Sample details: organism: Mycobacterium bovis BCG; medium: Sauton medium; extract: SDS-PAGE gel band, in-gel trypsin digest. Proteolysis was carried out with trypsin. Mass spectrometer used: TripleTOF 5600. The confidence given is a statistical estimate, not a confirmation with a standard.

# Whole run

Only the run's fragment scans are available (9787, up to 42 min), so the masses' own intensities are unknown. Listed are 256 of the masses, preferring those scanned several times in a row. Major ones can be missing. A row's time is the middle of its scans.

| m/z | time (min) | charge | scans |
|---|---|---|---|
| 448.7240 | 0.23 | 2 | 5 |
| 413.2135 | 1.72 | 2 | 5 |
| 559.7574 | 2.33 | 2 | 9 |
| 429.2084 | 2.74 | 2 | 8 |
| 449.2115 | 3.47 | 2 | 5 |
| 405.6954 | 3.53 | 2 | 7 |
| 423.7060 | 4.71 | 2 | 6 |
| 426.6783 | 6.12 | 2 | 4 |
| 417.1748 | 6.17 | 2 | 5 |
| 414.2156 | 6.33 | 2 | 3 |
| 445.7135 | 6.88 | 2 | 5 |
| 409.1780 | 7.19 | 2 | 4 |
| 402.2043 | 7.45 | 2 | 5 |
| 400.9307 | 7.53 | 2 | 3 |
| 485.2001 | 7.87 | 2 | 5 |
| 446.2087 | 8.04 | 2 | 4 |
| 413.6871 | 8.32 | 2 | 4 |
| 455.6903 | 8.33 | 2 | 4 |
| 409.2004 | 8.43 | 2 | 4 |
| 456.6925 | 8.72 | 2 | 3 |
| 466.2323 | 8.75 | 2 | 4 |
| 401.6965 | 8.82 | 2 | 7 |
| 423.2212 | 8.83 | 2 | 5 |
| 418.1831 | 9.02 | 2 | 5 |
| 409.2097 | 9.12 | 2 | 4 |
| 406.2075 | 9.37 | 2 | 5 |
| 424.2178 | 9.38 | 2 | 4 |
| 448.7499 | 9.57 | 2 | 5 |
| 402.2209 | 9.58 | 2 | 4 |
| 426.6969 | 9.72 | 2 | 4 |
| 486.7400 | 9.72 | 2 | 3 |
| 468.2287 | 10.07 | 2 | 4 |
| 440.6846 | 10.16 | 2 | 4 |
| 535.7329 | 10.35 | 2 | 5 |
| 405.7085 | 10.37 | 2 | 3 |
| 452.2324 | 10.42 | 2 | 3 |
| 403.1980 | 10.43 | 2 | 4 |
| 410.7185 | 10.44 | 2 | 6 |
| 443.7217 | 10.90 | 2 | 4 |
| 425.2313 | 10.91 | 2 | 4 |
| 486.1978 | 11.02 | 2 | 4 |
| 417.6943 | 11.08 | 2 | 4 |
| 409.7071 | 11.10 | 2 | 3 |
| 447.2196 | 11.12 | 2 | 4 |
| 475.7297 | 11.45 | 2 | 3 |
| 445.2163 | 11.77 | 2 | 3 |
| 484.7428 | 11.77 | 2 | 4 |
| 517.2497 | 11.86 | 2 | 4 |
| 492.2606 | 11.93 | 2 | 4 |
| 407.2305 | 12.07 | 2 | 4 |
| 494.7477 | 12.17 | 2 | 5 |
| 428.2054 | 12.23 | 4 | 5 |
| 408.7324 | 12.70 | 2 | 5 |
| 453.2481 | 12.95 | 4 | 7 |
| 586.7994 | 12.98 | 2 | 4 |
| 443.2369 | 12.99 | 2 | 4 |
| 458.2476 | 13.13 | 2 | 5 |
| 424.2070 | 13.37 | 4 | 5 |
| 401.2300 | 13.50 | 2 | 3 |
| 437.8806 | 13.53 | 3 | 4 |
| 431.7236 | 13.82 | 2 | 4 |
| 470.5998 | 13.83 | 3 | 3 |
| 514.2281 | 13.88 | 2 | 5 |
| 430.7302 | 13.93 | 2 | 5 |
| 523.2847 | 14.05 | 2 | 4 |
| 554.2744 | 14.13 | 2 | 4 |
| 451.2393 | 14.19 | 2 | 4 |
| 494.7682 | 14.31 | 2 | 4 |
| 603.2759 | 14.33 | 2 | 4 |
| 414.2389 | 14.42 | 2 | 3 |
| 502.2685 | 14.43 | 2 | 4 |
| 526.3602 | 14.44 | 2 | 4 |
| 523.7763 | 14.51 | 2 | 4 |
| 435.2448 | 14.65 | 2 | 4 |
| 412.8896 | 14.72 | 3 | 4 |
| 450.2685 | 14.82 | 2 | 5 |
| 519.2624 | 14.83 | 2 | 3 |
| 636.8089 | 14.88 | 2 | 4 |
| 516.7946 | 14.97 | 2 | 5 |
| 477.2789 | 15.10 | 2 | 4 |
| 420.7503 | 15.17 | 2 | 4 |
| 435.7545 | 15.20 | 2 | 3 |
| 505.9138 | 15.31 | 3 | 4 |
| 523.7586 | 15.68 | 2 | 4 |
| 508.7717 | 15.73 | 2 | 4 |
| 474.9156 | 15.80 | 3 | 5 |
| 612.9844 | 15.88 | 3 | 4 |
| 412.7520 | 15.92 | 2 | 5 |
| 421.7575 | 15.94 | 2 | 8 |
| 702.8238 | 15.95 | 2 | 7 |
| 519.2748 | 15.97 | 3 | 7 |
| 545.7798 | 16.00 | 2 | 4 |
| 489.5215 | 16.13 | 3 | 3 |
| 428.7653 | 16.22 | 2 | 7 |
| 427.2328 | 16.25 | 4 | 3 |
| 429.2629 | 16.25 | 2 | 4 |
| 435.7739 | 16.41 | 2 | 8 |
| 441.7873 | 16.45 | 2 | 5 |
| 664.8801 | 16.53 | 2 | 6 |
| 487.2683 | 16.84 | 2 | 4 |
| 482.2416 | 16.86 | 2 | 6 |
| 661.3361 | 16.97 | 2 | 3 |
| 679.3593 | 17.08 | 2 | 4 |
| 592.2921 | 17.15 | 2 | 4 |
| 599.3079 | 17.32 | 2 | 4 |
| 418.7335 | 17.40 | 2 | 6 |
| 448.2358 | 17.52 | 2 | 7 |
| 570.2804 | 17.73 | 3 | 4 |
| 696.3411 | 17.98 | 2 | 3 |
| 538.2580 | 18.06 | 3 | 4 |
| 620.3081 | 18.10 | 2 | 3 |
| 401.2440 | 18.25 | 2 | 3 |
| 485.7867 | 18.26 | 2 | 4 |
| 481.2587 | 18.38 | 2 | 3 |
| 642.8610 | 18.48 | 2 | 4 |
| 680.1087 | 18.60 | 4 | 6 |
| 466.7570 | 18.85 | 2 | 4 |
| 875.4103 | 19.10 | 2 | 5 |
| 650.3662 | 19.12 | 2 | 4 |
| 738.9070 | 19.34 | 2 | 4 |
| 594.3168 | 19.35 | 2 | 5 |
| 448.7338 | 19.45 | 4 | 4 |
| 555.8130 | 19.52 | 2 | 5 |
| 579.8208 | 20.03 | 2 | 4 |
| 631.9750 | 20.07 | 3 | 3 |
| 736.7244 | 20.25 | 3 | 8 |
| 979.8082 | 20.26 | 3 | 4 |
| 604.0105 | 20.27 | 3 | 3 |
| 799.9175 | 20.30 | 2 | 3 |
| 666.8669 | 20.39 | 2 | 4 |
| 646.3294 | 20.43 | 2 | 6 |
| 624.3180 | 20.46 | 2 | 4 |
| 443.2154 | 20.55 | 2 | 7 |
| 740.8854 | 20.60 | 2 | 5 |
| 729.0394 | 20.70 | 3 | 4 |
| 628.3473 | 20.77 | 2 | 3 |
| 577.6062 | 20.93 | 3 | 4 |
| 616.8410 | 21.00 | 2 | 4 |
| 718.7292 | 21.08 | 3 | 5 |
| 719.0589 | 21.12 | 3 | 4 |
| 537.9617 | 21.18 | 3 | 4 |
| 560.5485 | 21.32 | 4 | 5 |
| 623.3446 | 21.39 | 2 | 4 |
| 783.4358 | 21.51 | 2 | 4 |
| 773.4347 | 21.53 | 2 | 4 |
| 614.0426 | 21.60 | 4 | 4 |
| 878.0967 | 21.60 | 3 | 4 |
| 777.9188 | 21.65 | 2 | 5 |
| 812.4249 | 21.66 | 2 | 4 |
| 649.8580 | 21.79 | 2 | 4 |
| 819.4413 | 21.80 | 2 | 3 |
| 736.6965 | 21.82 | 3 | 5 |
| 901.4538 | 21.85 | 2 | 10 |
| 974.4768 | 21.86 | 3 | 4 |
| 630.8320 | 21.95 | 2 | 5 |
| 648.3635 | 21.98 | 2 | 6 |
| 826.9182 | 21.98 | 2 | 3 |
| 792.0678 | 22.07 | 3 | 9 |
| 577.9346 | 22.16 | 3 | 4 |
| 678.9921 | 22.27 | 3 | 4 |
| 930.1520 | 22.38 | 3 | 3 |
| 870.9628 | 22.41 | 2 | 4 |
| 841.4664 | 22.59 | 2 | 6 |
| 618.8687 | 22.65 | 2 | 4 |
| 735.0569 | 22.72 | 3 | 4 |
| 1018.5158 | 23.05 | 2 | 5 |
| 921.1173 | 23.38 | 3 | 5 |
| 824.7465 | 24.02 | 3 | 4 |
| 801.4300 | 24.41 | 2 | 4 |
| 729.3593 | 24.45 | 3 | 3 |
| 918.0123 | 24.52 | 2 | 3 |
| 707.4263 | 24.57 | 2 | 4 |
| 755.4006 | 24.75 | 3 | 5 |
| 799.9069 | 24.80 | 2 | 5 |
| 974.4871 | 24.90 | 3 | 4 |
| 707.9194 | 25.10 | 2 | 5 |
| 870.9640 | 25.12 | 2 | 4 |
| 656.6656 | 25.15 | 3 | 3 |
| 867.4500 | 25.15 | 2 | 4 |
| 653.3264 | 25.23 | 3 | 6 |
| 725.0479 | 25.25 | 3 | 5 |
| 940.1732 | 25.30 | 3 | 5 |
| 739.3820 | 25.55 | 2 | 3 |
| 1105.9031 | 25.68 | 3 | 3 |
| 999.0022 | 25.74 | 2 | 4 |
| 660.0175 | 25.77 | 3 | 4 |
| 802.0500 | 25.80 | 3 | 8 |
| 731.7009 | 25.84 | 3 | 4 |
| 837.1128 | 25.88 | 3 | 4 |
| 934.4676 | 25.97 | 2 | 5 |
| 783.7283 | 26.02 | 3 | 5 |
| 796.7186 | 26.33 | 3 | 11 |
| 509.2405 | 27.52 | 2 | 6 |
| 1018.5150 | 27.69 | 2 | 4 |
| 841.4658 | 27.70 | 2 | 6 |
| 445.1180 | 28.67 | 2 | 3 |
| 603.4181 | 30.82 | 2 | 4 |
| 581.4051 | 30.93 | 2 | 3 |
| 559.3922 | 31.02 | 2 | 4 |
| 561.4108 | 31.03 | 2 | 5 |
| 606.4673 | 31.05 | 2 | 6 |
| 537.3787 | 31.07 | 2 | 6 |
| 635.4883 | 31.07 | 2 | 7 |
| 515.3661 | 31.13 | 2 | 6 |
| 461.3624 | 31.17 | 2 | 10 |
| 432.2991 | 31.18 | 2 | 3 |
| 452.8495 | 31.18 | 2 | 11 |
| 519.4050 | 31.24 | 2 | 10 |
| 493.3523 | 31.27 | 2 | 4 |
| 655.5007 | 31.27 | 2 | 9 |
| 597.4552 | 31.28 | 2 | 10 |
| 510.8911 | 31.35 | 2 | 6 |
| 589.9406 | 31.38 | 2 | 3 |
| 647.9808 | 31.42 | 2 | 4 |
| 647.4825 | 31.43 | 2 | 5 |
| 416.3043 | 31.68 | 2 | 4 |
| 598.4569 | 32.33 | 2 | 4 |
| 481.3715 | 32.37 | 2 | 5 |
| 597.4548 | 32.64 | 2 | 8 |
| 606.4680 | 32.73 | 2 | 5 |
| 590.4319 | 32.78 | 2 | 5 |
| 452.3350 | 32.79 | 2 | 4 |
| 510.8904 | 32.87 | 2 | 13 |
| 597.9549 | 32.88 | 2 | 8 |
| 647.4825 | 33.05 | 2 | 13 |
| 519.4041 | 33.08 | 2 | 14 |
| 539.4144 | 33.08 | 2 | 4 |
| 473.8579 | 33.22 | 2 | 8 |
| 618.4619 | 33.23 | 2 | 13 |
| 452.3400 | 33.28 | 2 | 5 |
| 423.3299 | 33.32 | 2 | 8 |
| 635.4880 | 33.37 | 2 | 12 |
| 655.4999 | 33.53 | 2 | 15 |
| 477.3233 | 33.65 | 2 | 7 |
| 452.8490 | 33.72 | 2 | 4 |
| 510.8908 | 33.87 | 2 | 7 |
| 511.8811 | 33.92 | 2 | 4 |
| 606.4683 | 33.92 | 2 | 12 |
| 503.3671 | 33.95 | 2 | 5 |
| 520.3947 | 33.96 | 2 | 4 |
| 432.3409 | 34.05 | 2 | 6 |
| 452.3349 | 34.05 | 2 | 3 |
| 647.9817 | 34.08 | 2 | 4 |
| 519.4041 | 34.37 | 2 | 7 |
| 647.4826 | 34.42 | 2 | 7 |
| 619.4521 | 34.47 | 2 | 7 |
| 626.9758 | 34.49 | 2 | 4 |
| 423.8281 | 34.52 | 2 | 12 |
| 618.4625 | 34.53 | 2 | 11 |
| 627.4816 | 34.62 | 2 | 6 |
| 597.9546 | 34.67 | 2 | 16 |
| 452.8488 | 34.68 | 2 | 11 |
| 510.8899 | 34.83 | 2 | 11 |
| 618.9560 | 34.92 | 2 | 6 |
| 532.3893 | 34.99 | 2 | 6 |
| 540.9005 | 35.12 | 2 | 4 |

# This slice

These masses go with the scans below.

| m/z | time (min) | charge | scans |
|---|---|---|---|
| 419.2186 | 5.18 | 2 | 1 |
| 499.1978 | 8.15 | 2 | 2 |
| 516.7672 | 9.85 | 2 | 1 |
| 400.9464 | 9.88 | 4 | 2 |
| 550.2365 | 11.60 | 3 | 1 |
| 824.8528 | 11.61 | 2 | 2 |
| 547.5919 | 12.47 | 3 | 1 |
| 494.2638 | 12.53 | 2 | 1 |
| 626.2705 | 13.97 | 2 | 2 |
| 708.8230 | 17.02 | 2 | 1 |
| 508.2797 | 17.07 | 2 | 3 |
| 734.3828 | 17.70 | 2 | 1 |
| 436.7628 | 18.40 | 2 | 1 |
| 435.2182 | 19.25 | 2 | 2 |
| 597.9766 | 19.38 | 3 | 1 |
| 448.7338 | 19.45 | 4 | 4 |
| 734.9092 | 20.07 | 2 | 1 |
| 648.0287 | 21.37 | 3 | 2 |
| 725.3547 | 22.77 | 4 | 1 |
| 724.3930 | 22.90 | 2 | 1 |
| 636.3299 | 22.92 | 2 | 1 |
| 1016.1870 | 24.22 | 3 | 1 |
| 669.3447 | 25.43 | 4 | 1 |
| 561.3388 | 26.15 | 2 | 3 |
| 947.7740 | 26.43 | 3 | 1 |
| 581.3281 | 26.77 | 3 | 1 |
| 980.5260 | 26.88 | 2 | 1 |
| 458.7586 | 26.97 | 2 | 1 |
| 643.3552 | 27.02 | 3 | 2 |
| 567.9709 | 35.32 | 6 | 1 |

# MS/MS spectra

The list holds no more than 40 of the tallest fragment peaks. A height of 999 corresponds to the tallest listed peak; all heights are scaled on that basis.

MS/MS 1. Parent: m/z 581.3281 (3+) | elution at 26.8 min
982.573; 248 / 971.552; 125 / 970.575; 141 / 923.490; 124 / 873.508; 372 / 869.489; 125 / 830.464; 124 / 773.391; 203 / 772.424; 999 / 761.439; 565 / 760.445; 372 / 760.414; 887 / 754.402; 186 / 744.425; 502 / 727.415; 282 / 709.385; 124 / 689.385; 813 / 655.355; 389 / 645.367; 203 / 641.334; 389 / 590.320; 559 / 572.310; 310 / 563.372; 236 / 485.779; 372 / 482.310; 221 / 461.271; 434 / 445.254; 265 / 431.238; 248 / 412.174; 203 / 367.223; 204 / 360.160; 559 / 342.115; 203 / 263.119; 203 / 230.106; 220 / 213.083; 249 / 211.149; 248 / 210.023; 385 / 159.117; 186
Best candidate: VPDFLSLPIAVENSLK (0.90)
Peak labels: y4 at 461.27, y5 at 590.32, y6 at 689.39, y7 at 760.41, y8 at 873.51, y9 at 970.58, y9^2 at 485.78, b5 at 572.31, b7 at 772.42, b8 at 869.49, b9 at 982.57, b6-H2O at 641.33, b7-H2O at 754.40, a7 at 744.43, int LP at 211.15, int PDF at 360.16

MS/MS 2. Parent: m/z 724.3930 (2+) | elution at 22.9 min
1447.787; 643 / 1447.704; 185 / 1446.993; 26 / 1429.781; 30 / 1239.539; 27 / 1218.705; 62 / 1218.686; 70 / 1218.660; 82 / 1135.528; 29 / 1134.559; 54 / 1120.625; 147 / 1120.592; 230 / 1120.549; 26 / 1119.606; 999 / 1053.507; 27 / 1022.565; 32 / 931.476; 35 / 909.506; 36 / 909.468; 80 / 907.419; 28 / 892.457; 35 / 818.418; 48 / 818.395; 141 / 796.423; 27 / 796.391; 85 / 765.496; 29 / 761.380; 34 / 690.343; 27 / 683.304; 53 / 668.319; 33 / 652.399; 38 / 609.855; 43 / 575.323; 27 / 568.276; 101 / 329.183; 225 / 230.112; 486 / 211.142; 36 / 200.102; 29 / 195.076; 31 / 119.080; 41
Best candidate: TQVPLLLDEYTR (0.99)
Peak labels: y4 at 568.28, y5 at 683.30, y6 at 796.39, y7 at 909.47, y8 at 1022.57, y9 at 1119.61, y10 at 1218.66, y10^2 at 609.86, b2 at 230.11, b3 at 329.18, b6 at 652.40, b7 at 765.50, y7-NH3 at 892.46, p at 1447.79, int PL at 211.14, y9 isotope at 1120.59, y9 isotope at 1120.63

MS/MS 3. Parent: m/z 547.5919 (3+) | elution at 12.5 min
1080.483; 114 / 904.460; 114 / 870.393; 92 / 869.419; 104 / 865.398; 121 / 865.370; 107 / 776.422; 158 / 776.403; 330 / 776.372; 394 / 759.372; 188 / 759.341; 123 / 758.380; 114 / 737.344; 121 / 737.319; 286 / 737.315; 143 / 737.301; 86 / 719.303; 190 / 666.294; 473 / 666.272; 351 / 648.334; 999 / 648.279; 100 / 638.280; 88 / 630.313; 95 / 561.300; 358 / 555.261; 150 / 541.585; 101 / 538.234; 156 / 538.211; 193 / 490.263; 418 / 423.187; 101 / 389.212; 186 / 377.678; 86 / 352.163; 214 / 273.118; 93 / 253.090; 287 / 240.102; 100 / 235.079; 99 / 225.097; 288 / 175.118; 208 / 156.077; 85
Best candidate: N(+0.98)HVADQAQQSATVDR (0.98)
Peak labels: y1 at 175.12, y3 at 389.21, y4 at 490.26, y5 at 561.30, y6 at 648.33, y7 at 776.40, y8 at 904.46, b2 at 253.09, b3 at 352.16, b4 at 423.19, b5 at 538.23, b6 at 666.29, b7 at 737.32, b8 at 865.37, b10 at 1080.48, y2-NH3 at 273.12, y6-H2O at 630.31, y7-H2O at 758.38, y7-NH3 at 759.37, b2-H2O at 235.08, b6-H2O at 648.28, b7-H2O at 719.30, a2 at 225.10, p-H2O^3 at 541.59

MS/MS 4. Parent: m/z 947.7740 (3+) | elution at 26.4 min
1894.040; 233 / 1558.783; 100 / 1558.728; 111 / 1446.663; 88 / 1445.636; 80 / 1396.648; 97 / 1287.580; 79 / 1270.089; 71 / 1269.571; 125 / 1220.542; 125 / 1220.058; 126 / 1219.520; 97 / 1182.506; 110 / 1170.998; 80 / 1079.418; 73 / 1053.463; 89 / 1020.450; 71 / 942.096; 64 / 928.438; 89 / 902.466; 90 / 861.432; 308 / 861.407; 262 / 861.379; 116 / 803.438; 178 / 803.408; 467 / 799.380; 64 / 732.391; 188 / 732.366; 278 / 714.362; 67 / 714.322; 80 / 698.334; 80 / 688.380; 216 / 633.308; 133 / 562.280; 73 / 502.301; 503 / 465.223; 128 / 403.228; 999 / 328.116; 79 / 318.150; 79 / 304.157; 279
Best candidate: VAM(+15.99)FPAVEPDDVSALTEC(+47.98)VDWVVER (0.90)
Peak labels: y2 at 304.16, y3 at 403.23, y4 at 502.30, y5 at 688.38, y6 at 803.41, y7 at 902.47, y8 at 1053.46, y9 at 1182.51, y11 at 1396.65, b3 at 318.15, b4 at 465.22, b5 at 562.28, b6 at 633.31, b7 at 732.37, b8 at 861.41, b12 at 1287.58, b14 at 1445.64, b15 at 1558.73, b7-H2O at 714.36, b12-H2O at 1269.57, p-NH3^3 at 942.10, int PDD at 328.12, b14 isotope at 1446.66

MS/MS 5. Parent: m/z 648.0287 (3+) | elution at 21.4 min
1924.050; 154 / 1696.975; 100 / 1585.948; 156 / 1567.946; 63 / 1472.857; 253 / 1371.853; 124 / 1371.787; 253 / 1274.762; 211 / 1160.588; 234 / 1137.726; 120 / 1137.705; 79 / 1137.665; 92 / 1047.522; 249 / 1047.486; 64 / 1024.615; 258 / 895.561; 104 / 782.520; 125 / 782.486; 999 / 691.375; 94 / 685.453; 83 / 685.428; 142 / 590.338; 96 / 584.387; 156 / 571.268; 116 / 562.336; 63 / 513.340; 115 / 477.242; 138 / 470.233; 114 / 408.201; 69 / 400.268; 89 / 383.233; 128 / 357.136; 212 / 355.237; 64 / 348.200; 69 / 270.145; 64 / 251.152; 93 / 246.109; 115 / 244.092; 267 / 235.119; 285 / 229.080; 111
Best candidate: (+42.01)-ADQLTPHLEIPTAIKPR (0.99)
Peak labels: y3 at 400.27, y4 at 513.34, y5 at 584.39, y6 at 685.43, y7 at 782.49, y8 at 895.56, y9 at 1024.62, y10 at 1137.71, y11 at 1274.76, y12 at 1371.79, y13 at 1472.86, y14 at 1585.95, b2 at 229.08, b3 at 357.14, b4 at 470.23, b5 at 571.27, b9 at 1047.52, b10 at 1160.59, y3-NH3 at 383.23, y14-H2O at 1567.95, y15-NH3 at 1696.98, int PH at 235.12, int DQ at 244.09, int HL at 251.15, int PTA at 270.15, int PHL at 348.20, int PHLE at 477.24

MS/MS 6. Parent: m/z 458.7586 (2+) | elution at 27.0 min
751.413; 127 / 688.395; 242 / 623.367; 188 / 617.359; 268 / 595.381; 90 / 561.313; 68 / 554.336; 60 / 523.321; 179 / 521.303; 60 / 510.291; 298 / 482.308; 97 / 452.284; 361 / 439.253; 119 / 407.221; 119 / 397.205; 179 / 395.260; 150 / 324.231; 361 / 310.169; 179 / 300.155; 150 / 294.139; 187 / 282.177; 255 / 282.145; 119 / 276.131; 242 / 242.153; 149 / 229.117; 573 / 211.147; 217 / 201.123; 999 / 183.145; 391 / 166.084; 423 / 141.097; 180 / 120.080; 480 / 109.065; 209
Best candidate: DLAPLLQF (0.99)
Peak labels: y1 at 166.08, y2 at 294.14, y3 at 407.22, y5 at 617.36, y6 at 688.40, b2 at 229.12, b3 at 300.16, b4 at 397.21, b5 at 510.29, b6 at 623.37, b7 at 751.41, y2-H2O at 276.13, b3-H2O at 282.15, a2 at 201.12, a6 at 595.38, int LAP at 282.18, int LAPL at 395.26, int PLLQ at 452.28, F immonium at 120.08

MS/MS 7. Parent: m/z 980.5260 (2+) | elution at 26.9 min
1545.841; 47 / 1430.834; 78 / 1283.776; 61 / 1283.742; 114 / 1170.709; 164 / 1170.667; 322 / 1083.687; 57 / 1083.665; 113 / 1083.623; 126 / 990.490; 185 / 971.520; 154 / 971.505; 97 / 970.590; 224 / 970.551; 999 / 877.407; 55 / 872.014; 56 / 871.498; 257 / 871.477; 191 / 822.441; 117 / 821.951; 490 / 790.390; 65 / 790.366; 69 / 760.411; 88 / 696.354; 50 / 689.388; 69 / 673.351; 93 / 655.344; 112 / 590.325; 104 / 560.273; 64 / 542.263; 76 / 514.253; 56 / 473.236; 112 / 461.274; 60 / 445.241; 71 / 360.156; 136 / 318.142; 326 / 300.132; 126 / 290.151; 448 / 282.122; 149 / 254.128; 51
Compared with scan 1, this peptide measures about 218.07 Da heavier. The peaks in common include that scan's y4, y5, y6 and y7. Shifted by that mass: scan 1's b7 to 990.49 (b8 here).
Best candidate: W(+31.99)VPDFLSLPIAVENSLK (0.90)
Peak labels: y4 at 461.27, y5 at 590.33, y6 at 689.39, y7 at 760.41, y9 at 970.55, y10 at 1083.62, y11 at 1170.67, y12 at 1283.74, y13 at 1430.83, y14 at 1545.84, y15^2 at 821.95, y16^2 at 871.50, b2 at 318.14, b6 at 790.37, b7 at 877.41, b8 at 990.49, b2-H2O at 300.13, a2 at 290.15, p-H2O^2 at 971.52, int PDF at 360.16, int PDFL at 473.24, int PDFLS at 560.27, int PDFLSL at 673.35, y15^2 isotope at 822.44, y16^2 isotope at 872.01

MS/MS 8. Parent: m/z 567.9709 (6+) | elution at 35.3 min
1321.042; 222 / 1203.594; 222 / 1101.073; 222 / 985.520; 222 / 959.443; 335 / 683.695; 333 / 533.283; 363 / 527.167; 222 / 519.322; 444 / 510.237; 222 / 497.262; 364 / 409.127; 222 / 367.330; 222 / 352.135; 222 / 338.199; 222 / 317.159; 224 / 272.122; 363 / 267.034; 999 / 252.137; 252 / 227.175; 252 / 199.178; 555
Best candidate: no reliable match

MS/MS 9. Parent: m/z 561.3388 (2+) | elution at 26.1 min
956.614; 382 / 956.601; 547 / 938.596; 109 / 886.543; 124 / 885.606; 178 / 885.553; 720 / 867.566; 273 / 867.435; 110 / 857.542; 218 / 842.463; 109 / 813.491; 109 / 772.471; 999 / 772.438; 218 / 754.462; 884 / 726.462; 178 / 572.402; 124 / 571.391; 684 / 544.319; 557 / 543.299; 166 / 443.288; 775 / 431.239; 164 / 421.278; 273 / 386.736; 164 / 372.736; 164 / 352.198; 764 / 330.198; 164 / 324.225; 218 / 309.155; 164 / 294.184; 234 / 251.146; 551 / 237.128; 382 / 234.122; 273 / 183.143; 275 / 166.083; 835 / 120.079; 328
Best candidate: LHTPLPLLAF (0.99)
Peak labels: y1 at 166.08, y2 at 237.13, b2 at 251.15, b3 at 352.20, b6^2 at 330.20, b7 at 772.47, b7^2 at 386.74, b8 at 885.55, b8^2 at 443.29, b9 at 956.60, b4-H2O at 431.24, b5-H2O at 544.32, b7-H2O at 754.46, b8-H2O at 867.57, b9-H2O at 938.60, int LPL at 324.23, int PLPL at 421.28, F immonium at 120.08, b8 isotope at 886.54

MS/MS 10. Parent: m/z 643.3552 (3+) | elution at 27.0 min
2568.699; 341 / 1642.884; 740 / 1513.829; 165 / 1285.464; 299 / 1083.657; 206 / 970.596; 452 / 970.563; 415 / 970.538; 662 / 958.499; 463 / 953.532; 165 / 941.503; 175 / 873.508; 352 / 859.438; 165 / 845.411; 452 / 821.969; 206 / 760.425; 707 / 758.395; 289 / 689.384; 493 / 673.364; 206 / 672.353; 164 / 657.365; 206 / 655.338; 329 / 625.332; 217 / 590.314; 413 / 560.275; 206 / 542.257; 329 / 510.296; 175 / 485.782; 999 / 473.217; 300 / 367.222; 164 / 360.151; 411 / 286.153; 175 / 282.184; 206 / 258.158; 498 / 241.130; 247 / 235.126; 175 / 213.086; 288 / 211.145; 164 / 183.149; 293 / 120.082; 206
Relative to scan 7, the neutral mass is about 31.99 Da lighter. Recurring here: that scan's y5, y6, y7, y9 and y15^2. Shifted by that mass: that scan's b2 to 286.15, b7 to 845.41, b8 to 958.50.
Best candidate: WVPDFLSLPIAVENSLK (0.99)
Peak labels: y5 at 590.31, y6 at 689.38, y7 at 760.43, y8 at 873.51, y9 at 970.56, y9^2 at 485.78, y10 at 1083.66, y15 at 1642.88, y15^2 at 821.97, b2 at 286.15, b6 at 758.40, b7 at 845.41, b8 at 958.50, y6-NH3 at 672.35, y9-NH3 at 953.53, a2 at 258.16, int LP-CO at 183.15, int LP at 211.15, int PD at 213.09, int PIA at 282.18, int PDF at 360.15, int PIAVE at 510.30, int PDFLS at 560.28, int PDFLSL at 673.36, F immonium at 120.08

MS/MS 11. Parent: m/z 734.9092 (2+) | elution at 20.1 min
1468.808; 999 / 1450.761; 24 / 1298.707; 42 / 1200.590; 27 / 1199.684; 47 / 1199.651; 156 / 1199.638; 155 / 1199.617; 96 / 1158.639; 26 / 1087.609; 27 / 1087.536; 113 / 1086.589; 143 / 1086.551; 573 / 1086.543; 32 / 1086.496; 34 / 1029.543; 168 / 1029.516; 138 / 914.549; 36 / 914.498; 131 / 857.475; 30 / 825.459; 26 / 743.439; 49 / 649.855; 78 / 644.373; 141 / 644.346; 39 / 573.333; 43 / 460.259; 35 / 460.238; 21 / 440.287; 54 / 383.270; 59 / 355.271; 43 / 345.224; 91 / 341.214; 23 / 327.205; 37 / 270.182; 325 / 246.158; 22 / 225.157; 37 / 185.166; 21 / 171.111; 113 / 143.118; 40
Best candidate: AVVIGN(+0.98)GNVALDVAR (0.99)
Peak labels: y2 at 246.16, y3 at 345.22, y4 at 460.26, y5 at 573.33, y6 at 644.37, y7 at 743.44, y8 at 857.48, y9 at 914.50, y10 at 1029.54, y11 at 1086.55, y12 at 1199.64, y13 at 1298.71, y13^2 at 649.86, b2 at 171.11, b3 at 270.18, b4 at 383.27, b5 at 440.29, b9 at 825.46, a2 at 143.12, a4 at 355.27, p at 1468.81, y11 isotope at 1087.54

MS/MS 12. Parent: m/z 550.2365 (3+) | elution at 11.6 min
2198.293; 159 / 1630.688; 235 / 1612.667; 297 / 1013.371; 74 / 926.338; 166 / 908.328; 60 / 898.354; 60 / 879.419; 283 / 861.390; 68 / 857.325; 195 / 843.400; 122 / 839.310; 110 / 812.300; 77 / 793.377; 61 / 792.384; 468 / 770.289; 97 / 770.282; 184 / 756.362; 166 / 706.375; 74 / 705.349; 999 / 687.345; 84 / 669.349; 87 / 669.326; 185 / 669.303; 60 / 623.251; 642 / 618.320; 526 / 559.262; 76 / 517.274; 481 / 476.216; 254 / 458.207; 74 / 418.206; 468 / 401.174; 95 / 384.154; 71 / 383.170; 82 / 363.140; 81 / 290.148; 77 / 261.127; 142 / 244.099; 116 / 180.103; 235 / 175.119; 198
Best candidate: LM(+15.99)TNM(+31.99)MSSSTVQDR (0.90)
Peak labels: y1 at 175.12, y2 at 290.15, y3 at 418.21, y4 at 517.27, y5 at 618.32, y6 at 705.35, y7 at 792.38, y8 at 879.42, b2 at 261.13, b4 at 476.22, b6 at 770.29, b7 at 857.33, y3-NH3 at 401.17, y6-H2O at 687.35, b4-H2O at 458.21, b7-H2O at 839.31, b8-H2O at 926.34, b9-H2O at 1013.37, int M(+15.99)TN at 363.14, y7 isotope at 793.38

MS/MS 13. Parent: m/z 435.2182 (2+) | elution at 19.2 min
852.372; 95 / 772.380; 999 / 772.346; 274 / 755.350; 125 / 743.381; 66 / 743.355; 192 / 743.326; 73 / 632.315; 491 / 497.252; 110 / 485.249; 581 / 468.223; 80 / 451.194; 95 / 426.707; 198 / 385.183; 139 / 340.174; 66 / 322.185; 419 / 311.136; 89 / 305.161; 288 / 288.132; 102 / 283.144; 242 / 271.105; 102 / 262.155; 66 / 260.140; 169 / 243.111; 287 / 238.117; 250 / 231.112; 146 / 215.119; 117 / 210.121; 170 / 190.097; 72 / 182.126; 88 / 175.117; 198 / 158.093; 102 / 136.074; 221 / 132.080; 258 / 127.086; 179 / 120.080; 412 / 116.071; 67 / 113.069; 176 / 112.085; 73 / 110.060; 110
Best candidate: none found

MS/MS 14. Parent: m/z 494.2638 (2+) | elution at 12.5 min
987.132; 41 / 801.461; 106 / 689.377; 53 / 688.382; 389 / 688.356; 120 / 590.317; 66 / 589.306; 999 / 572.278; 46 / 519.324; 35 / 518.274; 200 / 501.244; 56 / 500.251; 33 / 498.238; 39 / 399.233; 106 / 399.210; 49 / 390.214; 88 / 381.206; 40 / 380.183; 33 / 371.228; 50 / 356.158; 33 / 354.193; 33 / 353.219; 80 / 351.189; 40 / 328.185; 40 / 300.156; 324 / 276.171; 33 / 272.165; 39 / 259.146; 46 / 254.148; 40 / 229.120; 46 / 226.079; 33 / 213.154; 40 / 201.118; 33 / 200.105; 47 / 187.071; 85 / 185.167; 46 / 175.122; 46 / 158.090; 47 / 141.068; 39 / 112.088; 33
Best candidate: ADLVAQNTR (0.99)
Peak labels: y1 at 175.12, y2 at 276.17, y3 at 390.21, y4 at 518.27, y5 at 589.31, y6 at 688.38, y7 at 801.46, b2 at 187.07, b3 at 300.16, b4 at 399.23, y1-NH3 at 158.09, y2-NH3 at 259.15, y4-H2O at 500.25, y4-NH3 at 501.24, y5-NH3 at 572.28, b4-H2O at 381.21, a3 at 272.17, a4 at 371.23, int AQ at 200.11, int DL at 229.12, int DLV at 328.19, R-NH3 immonium at 112.09, y5 isotope at 590.32, y6 isotope at 689.38

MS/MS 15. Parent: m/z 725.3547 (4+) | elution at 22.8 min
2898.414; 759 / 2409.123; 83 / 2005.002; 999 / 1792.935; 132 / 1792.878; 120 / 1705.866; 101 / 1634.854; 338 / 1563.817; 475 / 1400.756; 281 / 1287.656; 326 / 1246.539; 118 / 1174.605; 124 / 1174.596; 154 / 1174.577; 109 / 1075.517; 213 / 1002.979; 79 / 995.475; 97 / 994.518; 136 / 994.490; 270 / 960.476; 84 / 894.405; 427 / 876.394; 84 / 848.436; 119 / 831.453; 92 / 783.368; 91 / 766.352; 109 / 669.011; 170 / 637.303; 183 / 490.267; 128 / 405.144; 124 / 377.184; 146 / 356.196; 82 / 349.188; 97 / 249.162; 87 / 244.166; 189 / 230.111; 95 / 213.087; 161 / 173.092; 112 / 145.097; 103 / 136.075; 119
Best candidate: TAGFIM(+15.99)EQPDSAAYLIVDEAHLEHPK (0.99)
Peak labels: y2 at 244.17, y7 at 831.45, y8 at 960.48, y9 at 1075.52, y10 at 1174.58, y11 at 1287.66, y12 at 1400.76, y13 at 1563.82, y14 at 1634.85, y15 at 1705.87, y16 at 1792.94, y18 at 2005.00, y18^2 at 1002.98, y18^3 at 669.01, y21 at 2409.12, b2 at 173.09, b3 at 230.11, b4 at 377.18, b5 at 490.27, b6 at 637.30, b7 at 766.35, b8 at 894.41, y18-NH3^2 at 994.49, b8-H2O at 876.39, b12-H2O at 1246.54, a2 at 145.10, a4 at 349.19, p at 2898.41, int PD at 213.09, int M(+15.99)EQ at 405.14, Y immonium at 136.08

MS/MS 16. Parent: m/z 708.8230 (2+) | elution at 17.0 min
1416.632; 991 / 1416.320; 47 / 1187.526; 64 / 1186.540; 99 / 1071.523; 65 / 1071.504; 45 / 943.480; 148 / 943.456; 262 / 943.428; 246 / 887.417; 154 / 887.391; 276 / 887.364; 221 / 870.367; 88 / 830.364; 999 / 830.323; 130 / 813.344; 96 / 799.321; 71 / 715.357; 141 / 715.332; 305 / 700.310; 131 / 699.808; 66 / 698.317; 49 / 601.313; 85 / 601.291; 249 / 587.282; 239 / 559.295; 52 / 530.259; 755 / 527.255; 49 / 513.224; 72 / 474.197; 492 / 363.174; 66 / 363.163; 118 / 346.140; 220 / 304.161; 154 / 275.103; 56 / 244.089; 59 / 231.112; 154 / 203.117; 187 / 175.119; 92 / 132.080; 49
Best candidate: DQLDDDNAAQRR (0.90)
Peak labels: y1 at 175.12, y10^2 at 587.28, b2 at 244.09, b8 at 887.36, p-H2O^2 at 699.81, p-NH3^2 at 700.31, p at 1416.63

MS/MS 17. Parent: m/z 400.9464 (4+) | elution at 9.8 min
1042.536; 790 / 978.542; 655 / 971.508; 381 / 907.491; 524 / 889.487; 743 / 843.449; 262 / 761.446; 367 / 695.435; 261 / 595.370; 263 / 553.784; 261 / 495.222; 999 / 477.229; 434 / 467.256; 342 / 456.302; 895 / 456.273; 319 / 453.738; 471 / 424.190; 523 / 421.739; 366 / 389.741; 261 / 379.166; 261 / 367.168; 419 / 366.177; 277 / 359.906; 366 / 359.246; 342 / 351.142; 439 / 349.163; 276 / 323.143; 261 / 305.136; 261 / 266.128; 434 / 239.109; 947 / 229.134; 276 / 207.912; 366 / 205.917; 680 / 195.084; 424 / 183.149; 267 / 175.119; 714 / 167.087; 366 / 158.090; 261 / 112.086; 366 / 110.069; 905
Best candidate: THQGAAEM(+15.99)M(+15.99)RPIAR (0.99)
Peak labels: y1 at 175.12, y3 at 359.25, y4 at 456.30, y7^2 at 453.74, y9^2 at 553.78, b2 at 239.11, b3 at 367.17, b4 at 424.19, b5 at 495.22, y1-NH3 at 158.09, y2-NH3 at 229.13, y5-NH3 at 595.37, y6-CH4SO at 695.44, y7-CH4SO^2 at 421.74, y8-CH4SO at 971.51, y9-CH4SO at 1042.54, b3-H2O at 349.16, b5-H2O at 477.23, int HQ at 266.13, int HQG at 323.14, H immonium at 110.07, R-NH3 immonium at 112.09

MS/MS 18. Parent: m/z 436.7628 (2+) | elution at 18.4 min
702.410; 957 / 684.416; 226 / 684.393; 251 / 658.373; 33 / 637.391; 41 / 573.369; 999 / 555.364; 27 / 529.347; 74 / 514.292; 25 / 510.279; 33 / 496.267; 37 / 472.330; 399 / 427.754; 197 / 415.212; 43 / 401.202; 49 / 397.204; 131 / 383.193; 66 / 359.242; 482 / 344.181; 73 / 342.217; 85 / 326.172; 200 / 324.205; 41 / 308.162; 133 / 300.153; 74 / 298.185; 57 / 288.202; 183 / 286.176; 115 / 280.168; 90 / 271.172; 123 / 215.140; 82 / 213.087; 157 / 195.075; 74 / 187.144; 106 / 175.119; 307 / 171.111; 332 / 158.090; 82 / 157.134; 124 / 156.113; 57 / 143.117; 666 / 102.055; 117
Best candidate: GLETLAIR (0.90)
Peak labels: y1 at 175.12, y2 at 288.20, y3 at 359.24, y4 at 472.33, y5 at 573.37, y6 at 702.41, b2 at 171.11, b3 at 300.15, b4 at 401.20, b5 at 514.29, y1-NH3 at 158.09, y2-NH3 at 271.17, y3-NH3 at 342.22, y5-H2O at 555.36, y6-H2O at 684.39, b4-H2O at 383.19, b5-H2O at 496.27, a2 at 143.12, p-H2O^2 at 427.75, int TL-CO at 187.14, int TL at 215.14, int TLA at 286.18, int LET-H2O at 326.17, int LET at 344.18, int ETLA at 415.21, E immonium at 102.06

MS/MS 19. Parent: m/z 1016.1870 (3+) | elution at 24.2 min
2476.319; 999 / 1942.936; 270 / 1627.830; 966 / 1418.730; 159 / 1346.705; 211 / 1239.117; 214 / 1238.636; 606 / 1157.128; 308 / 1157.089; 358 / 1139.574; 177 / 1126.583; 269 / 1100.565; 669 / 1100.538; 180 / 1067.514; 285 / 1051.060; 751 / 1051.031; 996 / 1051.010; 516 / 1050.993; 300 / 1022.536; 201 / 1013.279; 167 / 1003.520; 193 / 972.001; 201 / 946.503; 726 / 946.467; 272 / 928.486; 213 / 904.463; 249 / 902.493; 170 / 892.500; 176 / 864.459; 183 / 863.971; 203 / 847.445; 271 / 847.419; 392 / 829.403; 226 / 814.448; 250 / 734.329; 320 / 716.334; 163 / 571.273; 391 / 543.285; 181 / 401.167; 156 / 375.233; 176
Best candidate: VEGDGLYLVGTSEVPLAGYHSGEILDLSR (0.99)
Peak labels: y3 at 375.23, y8 at 902.49, y10 at 1126.58, y12 at 1346.71, y15 at 1627.83, y15^2 at 814.45, y16^2 at 863.97, y17^2 at 928.49, y18 at 1942.94, y18^2 at 972.00, y19^2 at 1022.54, y20^2 at 1051.03, y21^2 at 1100.57, y22^2 at 1157.09, y23 at 2476.32, y23^2 at 1238.64, b4 at 401.17, b6 at 571.27, b7 at 734.33, b8 at 847.42, b9 at 946.50, b10 at 1003.52, b7-H2O at 716.33, b8-H2O at 829.40, a6 at 543.29, y16^2 isotope at 864.46

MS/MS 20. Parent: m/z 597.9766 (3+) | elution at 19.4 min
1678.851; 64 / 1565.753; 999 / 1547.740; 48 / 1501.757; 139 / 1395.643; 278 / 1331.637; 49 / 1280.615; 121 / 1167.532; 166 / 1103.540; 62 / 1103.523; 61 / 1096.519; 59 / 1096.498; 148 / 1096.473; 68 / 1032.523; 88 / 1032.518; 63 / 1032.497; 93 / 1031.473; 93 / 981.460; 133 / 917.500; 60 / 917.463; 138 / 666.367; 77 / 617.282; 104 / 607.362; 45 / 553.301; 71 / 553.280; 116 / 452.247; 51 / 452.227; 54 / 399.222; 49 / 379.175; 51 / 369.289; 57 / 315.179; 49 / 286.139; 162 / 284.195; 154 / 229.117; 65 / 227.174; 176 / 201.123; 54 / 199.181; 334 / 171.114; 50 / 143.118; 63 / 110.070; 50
Best candidate: LLGLDLAN(+0.98)GGHLTHGM(+15.99)R (0.98)
Peak labels: y3 at 379.18, y5 at 617.28, y9 at 981.46, y10 at 1096.50, y11 at 1167.53, y12 at 1280.62, y13 at 1395.64, y15 at 1565.75, y16 at 1678.85, b2 at 227.17, b3 at 284.20, y3-CH4SO at 315.18, y5-CH4SO at 553.28, y6-CH4SO at 666.37, y9-CH4SO at 917.46, y10-CH4SO at 1032.50, y11-CH4SO at 1103.54, y13-CH4SO at 1331.64, y15-CH4SO at 1501.76, y15-H2O at 1547.74, a2 at 199.18, int LG-CO at 143.12, int LG at 171.11, int LD-CO at 201.12, int LD at 229.12, int GLD at 286.14, int LGLD at 399.22, H immonium at 110.07

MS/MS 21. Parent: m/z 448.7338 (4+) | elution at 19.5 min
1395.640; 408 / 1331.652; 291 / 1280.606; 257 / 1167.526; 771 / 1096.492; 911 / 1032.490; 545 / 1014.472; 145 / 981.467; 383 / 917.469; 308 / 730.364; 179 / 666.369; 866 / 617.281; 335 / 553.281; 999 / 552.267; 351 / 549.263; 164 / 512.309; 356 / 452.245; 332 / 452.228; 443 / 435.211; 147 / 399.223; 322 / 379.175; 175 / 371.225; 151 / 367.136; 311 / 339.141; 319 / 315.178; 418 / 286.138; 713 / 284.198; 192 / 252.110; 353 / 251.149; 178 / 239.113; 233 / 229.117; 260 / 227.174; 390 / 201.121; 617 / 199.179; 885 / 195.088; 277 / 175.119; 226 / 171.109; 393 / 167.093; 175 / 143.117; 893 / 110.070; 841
The same neutral mass as scan 20, in a different charge state and at about the same time. Recurring here: that scan's b3, y3, y5, y9, y10, y11, y12 and y13.
Best candidate: LLGLDLAN(+0.98)GGHLTHGM(+15.99)R (0.98)
Peak labels: y1 at 175.12, y3 at 379.18, y5 at 617.28, y6 at 730.36, y9 at 981.47, y10 at 1096.49, y11 at 1167.53, y12 at 1280.61, y13 at 1395.64, b2 at 227.17, b3 at 284.20, b5 at 512.31, y3-CH4SO at 315.18, y4-CH4SO at 452.23, y5-CH4SO at 553.28, y6-CH4SO at 666.37, y9-CH4SO at 917.47, y10-CH4SO at 1032.49, y13-CH4SO at 1331.65, a2 at 199.18, int GGH at 252.11, int GLD at 286.14, int N(+0.98)GGH at 367.14, int LGLD at 399.22, H immonium at 110.07

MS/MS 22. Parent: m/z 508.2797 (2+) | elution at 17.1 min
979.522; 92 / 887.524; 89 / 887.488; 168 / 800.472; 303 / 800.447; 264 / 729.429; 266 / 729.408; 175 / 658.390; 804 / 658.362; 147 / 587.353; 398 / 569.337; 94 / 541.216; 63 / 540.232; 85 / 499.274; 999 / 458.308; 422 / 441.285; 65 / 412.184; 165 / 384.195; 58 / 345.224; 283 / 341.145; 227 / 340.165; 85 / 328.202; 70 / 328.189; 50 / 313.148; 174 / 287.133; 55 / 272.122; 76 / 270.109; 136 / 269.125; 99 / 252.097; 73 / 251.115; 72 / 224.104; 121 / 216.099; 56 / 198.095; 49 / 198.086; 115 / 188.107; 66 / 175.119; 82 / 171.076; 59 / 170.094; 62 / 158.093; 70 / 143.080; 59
Best candidate: QSAAAELGLR (0.99)
Peak labels: y1 at 175.12, y3 at 345.22, y4 at 458.31, y5 at 587.35, y6 at 658.39, y7 at 729.43, y8 at 800.47, y9 at 887.49, b2 at 216.10, b3 at 287.13, y1-NH3 at 158.09, y3-NH3 at 328.20, y4-NH3 at 441.29, y5-H2O at 569.34, b2-H2O at 198.09, b3-H2O at 269.13, b3-NH3 at 270.11, b4-H2O at 340.17, b4-NH3 at 341.15, b5-NH3 at 412.18, b6-H2O at 540.23, b6-NH3 at 541.22, a2 at 188.11, p-H2O^2 at 499.27, int AA at 143.08, int AAE at 272.12

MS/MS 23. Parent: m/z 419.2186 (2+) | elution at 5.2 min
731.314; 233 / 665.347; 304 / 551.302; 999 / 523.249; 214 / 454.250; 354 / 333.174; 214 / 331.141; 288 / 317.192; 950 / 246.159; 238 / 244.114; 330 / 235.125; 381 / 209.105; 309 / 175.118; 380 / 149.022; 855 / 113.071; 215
Best candidate: ATNPHAAR (0.99)
Peak labels: y1 at 175.12, y2 at 246.16, y3 at 317.19, y4 at 454.25, y5 at 551.30, y6 at 665.35, y6^2 at 333.17, int HA at 209.11

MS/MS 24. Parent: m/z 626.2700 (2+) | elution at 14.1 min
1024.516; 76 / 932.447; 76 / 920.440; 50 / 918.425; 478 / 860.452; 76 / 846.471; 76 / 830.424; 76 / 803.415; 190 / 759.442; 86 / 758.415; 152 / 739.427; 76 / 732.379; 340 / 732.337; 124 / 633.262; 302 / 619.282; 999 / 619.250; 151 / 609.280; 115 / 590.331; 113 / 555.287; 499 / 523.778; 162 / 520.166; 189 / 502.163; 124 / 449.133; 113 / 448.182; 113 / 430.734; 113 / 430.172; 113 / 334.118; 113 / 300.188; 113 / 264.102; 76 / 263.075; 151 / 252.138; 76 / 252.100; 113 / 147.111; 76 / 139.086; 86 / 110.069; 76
Best candidate: ADM(+15.99)DALPM(+15.99)AER (0.90)
Peak labels: y5 at 619.28, y6 at 732.38, y7 at 803.42, y8 at 918.43, b3 at 334.12, b4 at 449.13, b5 at 520.17, b6 at 633.26, y5-CH4SO at 555.29, b5-H2O at 502.16, int DM(+15.99) at 263.08

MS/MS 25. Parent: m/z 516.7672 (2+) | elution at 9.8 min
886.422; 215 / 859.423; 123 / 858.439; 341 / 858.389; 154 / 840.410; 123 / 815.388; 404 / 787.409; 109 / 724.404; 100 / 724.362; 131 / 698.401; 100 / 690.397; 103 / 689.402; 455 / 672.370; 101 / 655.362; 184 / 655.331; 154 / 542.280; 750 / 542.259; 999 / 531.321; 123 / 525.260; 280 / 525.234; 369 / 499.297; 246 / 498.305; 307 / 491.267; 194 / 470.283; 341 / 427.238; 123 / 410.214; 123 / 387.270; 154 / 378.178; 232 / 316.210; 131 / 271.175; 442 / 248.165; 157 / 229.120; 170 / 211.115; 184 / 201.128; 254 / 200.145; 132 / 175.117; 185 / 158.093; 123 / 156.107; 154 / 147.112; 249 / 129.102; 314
Best candidate: RAAQDLC(+57.02)AK (0.99)
Peak labels: y1 at 147.11, y3 at 378.18, y4 at 491.27, b4 at 427.24, b5 at 542.26, b6 at 655.36, b7 at 815.39, b8 at 886.42, y1-H2O at 129.10, y2-NH3 at 201.13, y8-H2O at 858.39, y8-NH3 at 859.42, b2-NH3 at 211.12, b4-NH3 at 410.21, b5-NH3 at 525.23, a2 at 200.15, int DL at 229.12

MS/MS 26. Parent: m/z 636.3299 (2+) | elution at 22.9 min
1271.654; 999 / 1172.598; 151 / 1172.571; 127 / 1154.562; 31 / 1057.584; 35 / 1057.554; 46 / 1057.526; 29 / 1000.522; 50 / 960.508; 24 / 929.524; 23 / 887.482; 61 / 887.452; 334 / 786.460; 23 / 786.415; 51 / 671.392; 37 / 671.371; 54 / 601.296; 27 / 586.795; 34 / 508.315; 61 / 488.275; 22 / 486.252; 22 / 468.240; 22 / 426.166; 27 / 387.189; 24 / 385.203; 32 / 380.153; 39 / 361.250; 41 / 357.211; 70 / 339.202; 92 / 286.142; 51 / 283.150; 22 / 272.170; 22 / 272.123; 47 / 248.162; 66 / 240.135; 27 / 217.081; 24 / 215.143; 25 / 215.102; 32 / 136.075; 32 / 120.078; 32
Best candidate: VN(+0.98)GITDYFLTK (0.99)
Peak labels: y2 at 248.16, y3 at 361.25, y4 at 508.32, y5 at 671.37, y6 at 786.42, y7 at 887.45, y8 at 1000.52, y9 at 1057.55, y10 at 1172.57, y10^2 at 586.80, b2 at 215.10, b3 at 272.12, b4 at 385.20, b5 at 486.25, b6 at 601.30, y10-H2O at 1154.56, b5-H2O at 468.24, a4 at 357.21, p at 1271.65, int N(+0.98)GI at 286.14, int N(+0.98)GIT at 387.19, int DYF at 426.17, F immonium at 120.08, Y immonium at 136.08

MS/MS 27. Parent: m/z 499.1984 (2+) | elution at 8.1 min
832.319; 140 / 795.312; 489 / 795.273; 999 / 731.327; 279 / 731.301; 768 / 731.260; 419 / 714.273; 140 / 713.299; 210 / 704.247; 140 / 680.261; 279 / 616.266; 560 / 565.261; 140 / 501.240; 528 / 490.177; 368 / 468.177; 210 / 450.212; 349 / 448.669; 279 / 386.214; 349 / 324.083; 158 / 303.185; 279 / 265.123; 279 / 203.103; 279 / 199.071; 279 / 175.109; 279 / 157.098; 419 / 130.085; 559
Best candidate: TTDDDM(+15.99)AGR (0.99)
Peak labels: y3 at 303.19, y4 at 450.21, y5 at 565.26, y6 at 680.26, y7 at 795.31, y8^2 at 448.67, b2 at 203.10, y4-CH4SO at 386.21, y5-CH4SO at 501.24, y6-CH4SO at 616.27, y7-CH4SO at 731.30, a2 at 175.11, p-H2O^2 at 490.18

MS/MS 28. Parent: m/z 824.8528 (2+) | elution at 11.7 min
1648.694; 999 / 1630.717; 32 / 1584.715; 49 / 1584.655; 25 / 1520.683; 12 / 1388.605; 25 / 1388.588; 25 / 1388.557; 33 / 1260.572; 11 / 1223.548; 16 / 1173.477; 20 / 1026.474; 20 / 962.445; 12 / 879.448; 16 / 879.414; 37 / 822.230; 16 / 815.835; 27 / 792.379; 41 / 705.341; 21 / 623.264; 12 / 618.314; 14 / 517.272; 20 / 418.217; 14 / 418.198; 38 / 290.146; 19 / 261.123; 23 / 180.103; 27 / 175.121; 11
Best candidate: LM(+15.99)TNM(+31.99)MSSSTVQDR (0.45) / LM(+15.99)TNMM(+31.99)SSSTVQDR (0.40)
Too few site-determining ions to place the modification firmly.
Peak labels for the leading candidate: y1 at 175.12, y2 at 290.15, y3 at 418.20, y4 at 517.27, y5 at 618.31, y6 at 705.34, y7 at 792.38, y8 at 879.41, y10 at 1173.48, y12 at 1388.59, b2 at 261.12, p-H2O^2 at 815.84, p at 1648.69

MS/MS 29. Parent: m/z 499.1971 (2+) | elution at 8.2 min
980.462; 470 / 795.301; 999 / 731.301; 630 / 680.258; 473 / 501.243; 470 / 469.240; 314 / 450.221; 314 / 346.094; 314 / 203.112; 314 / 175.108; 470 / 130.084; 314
The same precursor as scan 27 and at about the same time. The peaks in common include scan 27's y4, y6 and y7.
Best candidate: TTDDDM(+15.99)AGR (0.90)
Peak labels: y4 at 450.22, y6 at 680.26, y7 at 795.30, y5-CH4SO at 501.24, y7-CH4SO at 731.30, a2 at 175.11

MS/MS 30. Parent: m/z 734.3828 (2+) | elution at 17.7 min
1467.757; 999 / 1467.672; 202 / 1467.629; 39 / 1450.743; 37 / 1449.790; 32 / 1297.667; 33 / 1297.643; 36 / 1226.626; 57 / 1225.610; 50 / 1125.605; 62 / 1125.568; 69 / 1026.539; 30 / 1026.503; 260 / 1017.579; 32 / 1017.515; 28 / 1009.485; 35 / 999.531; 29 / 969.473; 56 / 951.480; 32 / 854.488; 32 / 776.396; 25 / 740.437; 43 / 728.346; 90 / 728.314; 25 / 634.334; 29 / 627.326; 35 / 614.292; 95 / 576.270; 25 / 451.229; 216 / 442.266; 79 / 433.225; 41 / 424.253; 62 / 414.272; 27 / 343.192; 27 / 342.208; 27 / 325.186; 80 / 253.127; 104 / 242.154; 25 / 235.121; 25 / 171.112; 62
Best candidate: VAATVGQLNYPTPH (0.99)
Peak labels: y2 at 253.13, y4 at 451.23, y5 at 614.29, y6 at 728.35, y8 at 969.47, y9 at 1026.50, y10 at 1125.57, y11 at 1226.63, y12 at 1297.64, b2 at 171.11, b3 at 242.15, b4 at 343.19, b5 at 442.27, b7 at 627.33, b8 at 740.44, b9 at 854.49, b10 at 1017.52, y2-H2O at 235.12, y4-H2O at 433.23, y8-H2O at 951.48, y9-NH3 at 1009.49, b4-H2O at 325.19, b5-H2O at 424.25, b10-H2O at 999.53, a5 at 414.27, p at 1467.76

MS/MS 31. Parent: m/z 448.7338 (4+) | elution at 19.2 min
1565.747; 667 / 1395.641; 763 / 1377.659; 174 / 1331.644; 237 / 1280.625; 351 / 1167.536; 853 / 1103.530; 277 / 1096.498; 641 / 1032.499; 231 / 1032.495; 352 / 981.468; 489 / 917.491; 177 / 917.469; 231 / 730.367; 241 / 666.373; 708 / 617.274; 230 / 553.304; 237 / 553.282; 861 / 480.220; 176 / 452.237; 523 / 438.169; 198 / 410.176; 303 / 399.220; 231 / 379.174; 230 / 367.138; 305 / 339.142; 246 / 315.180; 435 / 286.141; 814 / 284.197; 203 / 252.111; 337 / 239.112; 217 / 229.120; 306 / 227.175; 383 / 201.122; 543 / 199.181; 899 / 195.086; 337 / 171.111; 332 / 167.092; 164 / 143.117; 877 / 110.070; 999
The same precursor as scan 21 and at about the same time. Recurring here: that scan's b3, y3, y6, y9, y10, y11, y12 and y13.
Best candidate: LLGLDLAN(+0.98)GGHLTHGM(+15.99)R (0.95)
Peak labels: y3 at 379.17, y6 at 730.37, y9 at 981.47, y10 at 1096.50, y11 at 1167.54, y12 at 1280.63, y13 at 1395.64, y15 at 1565.75, b2 at 227.18, b3 at 284.20, y3-CH4SO at 315.18, y4-CH4SO at 452.24, y5-CH4SO at 553.28, y6-CH4SO at 666.37, y9-CH4SO at 917.47, y10-CH4SO at 1032.50, y11-CH4SO at 1103.53, y13-CH4SO at 1331.64, a2 at 199.18, int LG-CO at 143.12, int GH-CO at 167.09, int LG at 171.11, int GH at 195.09, int LD-CO at 201.12, int LD at 229.12, int TH at 239.11, int GGH at 252.11, int GLD at 286.14, int N(+0.98)GGH at 367.14, int LGLD at 399.22, H immonium at 110.07

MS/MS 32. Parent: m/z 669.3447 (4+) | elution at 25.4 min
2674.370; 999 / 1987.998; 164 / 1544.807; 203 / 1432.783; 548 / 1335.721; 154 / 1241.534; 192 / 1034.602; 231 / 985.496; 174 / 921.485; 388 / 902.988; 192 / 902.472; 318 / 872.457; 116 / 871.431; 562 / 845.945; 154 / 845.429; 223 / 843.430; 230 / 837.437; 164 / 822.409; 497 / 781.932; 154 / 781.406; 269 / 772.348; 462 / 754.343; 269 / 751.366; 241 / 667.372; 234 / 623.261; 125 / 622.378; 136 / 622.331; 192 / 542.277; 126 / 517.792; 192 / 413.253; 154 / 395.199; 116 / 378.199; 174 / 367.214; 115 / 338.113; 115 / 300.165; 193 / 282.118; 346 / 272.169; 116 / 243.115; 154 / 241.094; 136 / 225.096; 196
Best candidate: SHGIFTEVNQEVGEIIVAEVNHPR (0.99)
Peak labels: y2 at 272.17, y5 at 622.33, y6 at 751.37, y7 at 822.41, y8 at 921.49, y9 at 1034.60, y9^2 at 517.79, y12^2 at 667.37, y13 at 1432.78, y14^2 at 781.41, y15^2 at 845.43, y16^2 at 902.47, b2 at 225.10, b3 at 282.12, b4 at 395.20, b5 at 542.28, b7 at 772.35, b8 at 871.43, b9 at 985.50, y14-NH3 at 1544.81, b7-H2O at 754.34, a8 at 843.43, p at 2674.37, y16^2 isotope at 902.99

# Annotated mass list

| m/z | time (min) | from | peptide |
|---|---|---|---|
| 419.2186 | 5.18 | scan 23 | ATNPHAAR |
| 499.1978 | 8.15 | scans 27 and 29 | TTDDDM(+15.99)AGR |
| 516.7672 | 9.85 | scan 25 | RAAQDLC(+57.02)AK |
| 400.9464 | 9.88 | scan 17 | THQGAAEM(+15.99)M(+15.99)RPIAR |
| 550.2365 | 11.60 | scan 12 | LM(+15.99)TNM(+31.99)MSSSTVQDR |
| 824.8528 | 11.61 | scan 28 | LM(+15.99)TNM(+31.99)MSSSTVQDR (site uncertain) |
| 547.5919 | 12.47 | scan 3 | N(+0.98)HVADQAQQSATVDR |
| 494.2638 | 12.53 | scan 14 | ADLVAQNTR |
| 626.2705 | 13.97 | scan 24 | ADM(+15.99)DALPM(+15.99)AER |
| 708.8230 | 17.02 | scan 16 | DQLDDDNAAQRR |
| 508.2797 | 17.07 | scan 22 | QSAAAELGLR |
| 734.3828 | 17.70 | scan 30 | VAATVGQLNYPTPH |
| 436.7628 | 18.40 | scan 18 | GLETLAIR |
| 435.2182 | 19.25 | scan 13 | unknown |
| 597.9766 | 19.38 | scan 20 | LLGLDLAN(+0.98)GGHLTHGM(+15.99)R |
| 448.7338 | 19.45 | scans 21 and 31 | LLGLDLAN(+0.98)GGHLTHGM(+15.99)R |
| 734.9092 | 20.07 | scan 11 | AVVIGN(+0.98)GNVALDVAR |
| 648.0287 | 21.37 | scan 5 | (+42.01)-ADQLTPHLEIPTAIKPR |
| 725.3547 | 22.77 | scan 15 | TAGFIM(+15.99)EQPDSAAYLIVDEAHLEHPK |
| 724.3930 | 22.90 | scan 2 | TQVPLLLDEYTR |
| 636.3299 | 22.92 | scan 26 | VN(+0.98)GITDYFLTK |
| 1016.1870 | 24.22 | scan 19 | VEGDGLYLVGTSEVPLAGYHSGEILDLSR |
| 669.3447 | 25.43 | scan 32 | SHGIFTEVNQEVGEIIVAEVNHPR |
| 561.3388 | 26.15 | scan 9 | LHTPLPLLAF |
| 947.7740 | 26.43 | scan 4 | VAM(+15.99)FPAVEPDDVSALTEC(+47.98)VDWVVER |
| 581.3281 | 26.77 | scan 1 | VPDFLSLPIAVENSLK |
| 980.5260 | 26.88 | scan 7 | W(+31.99)VPDFLSLPIAVENSLK |
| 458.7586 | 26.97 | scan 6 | DLAPLLQF |
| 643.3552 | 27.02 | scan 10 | WVPDFLSLPIAVENSLK |
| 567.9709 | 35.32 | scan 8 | unknown |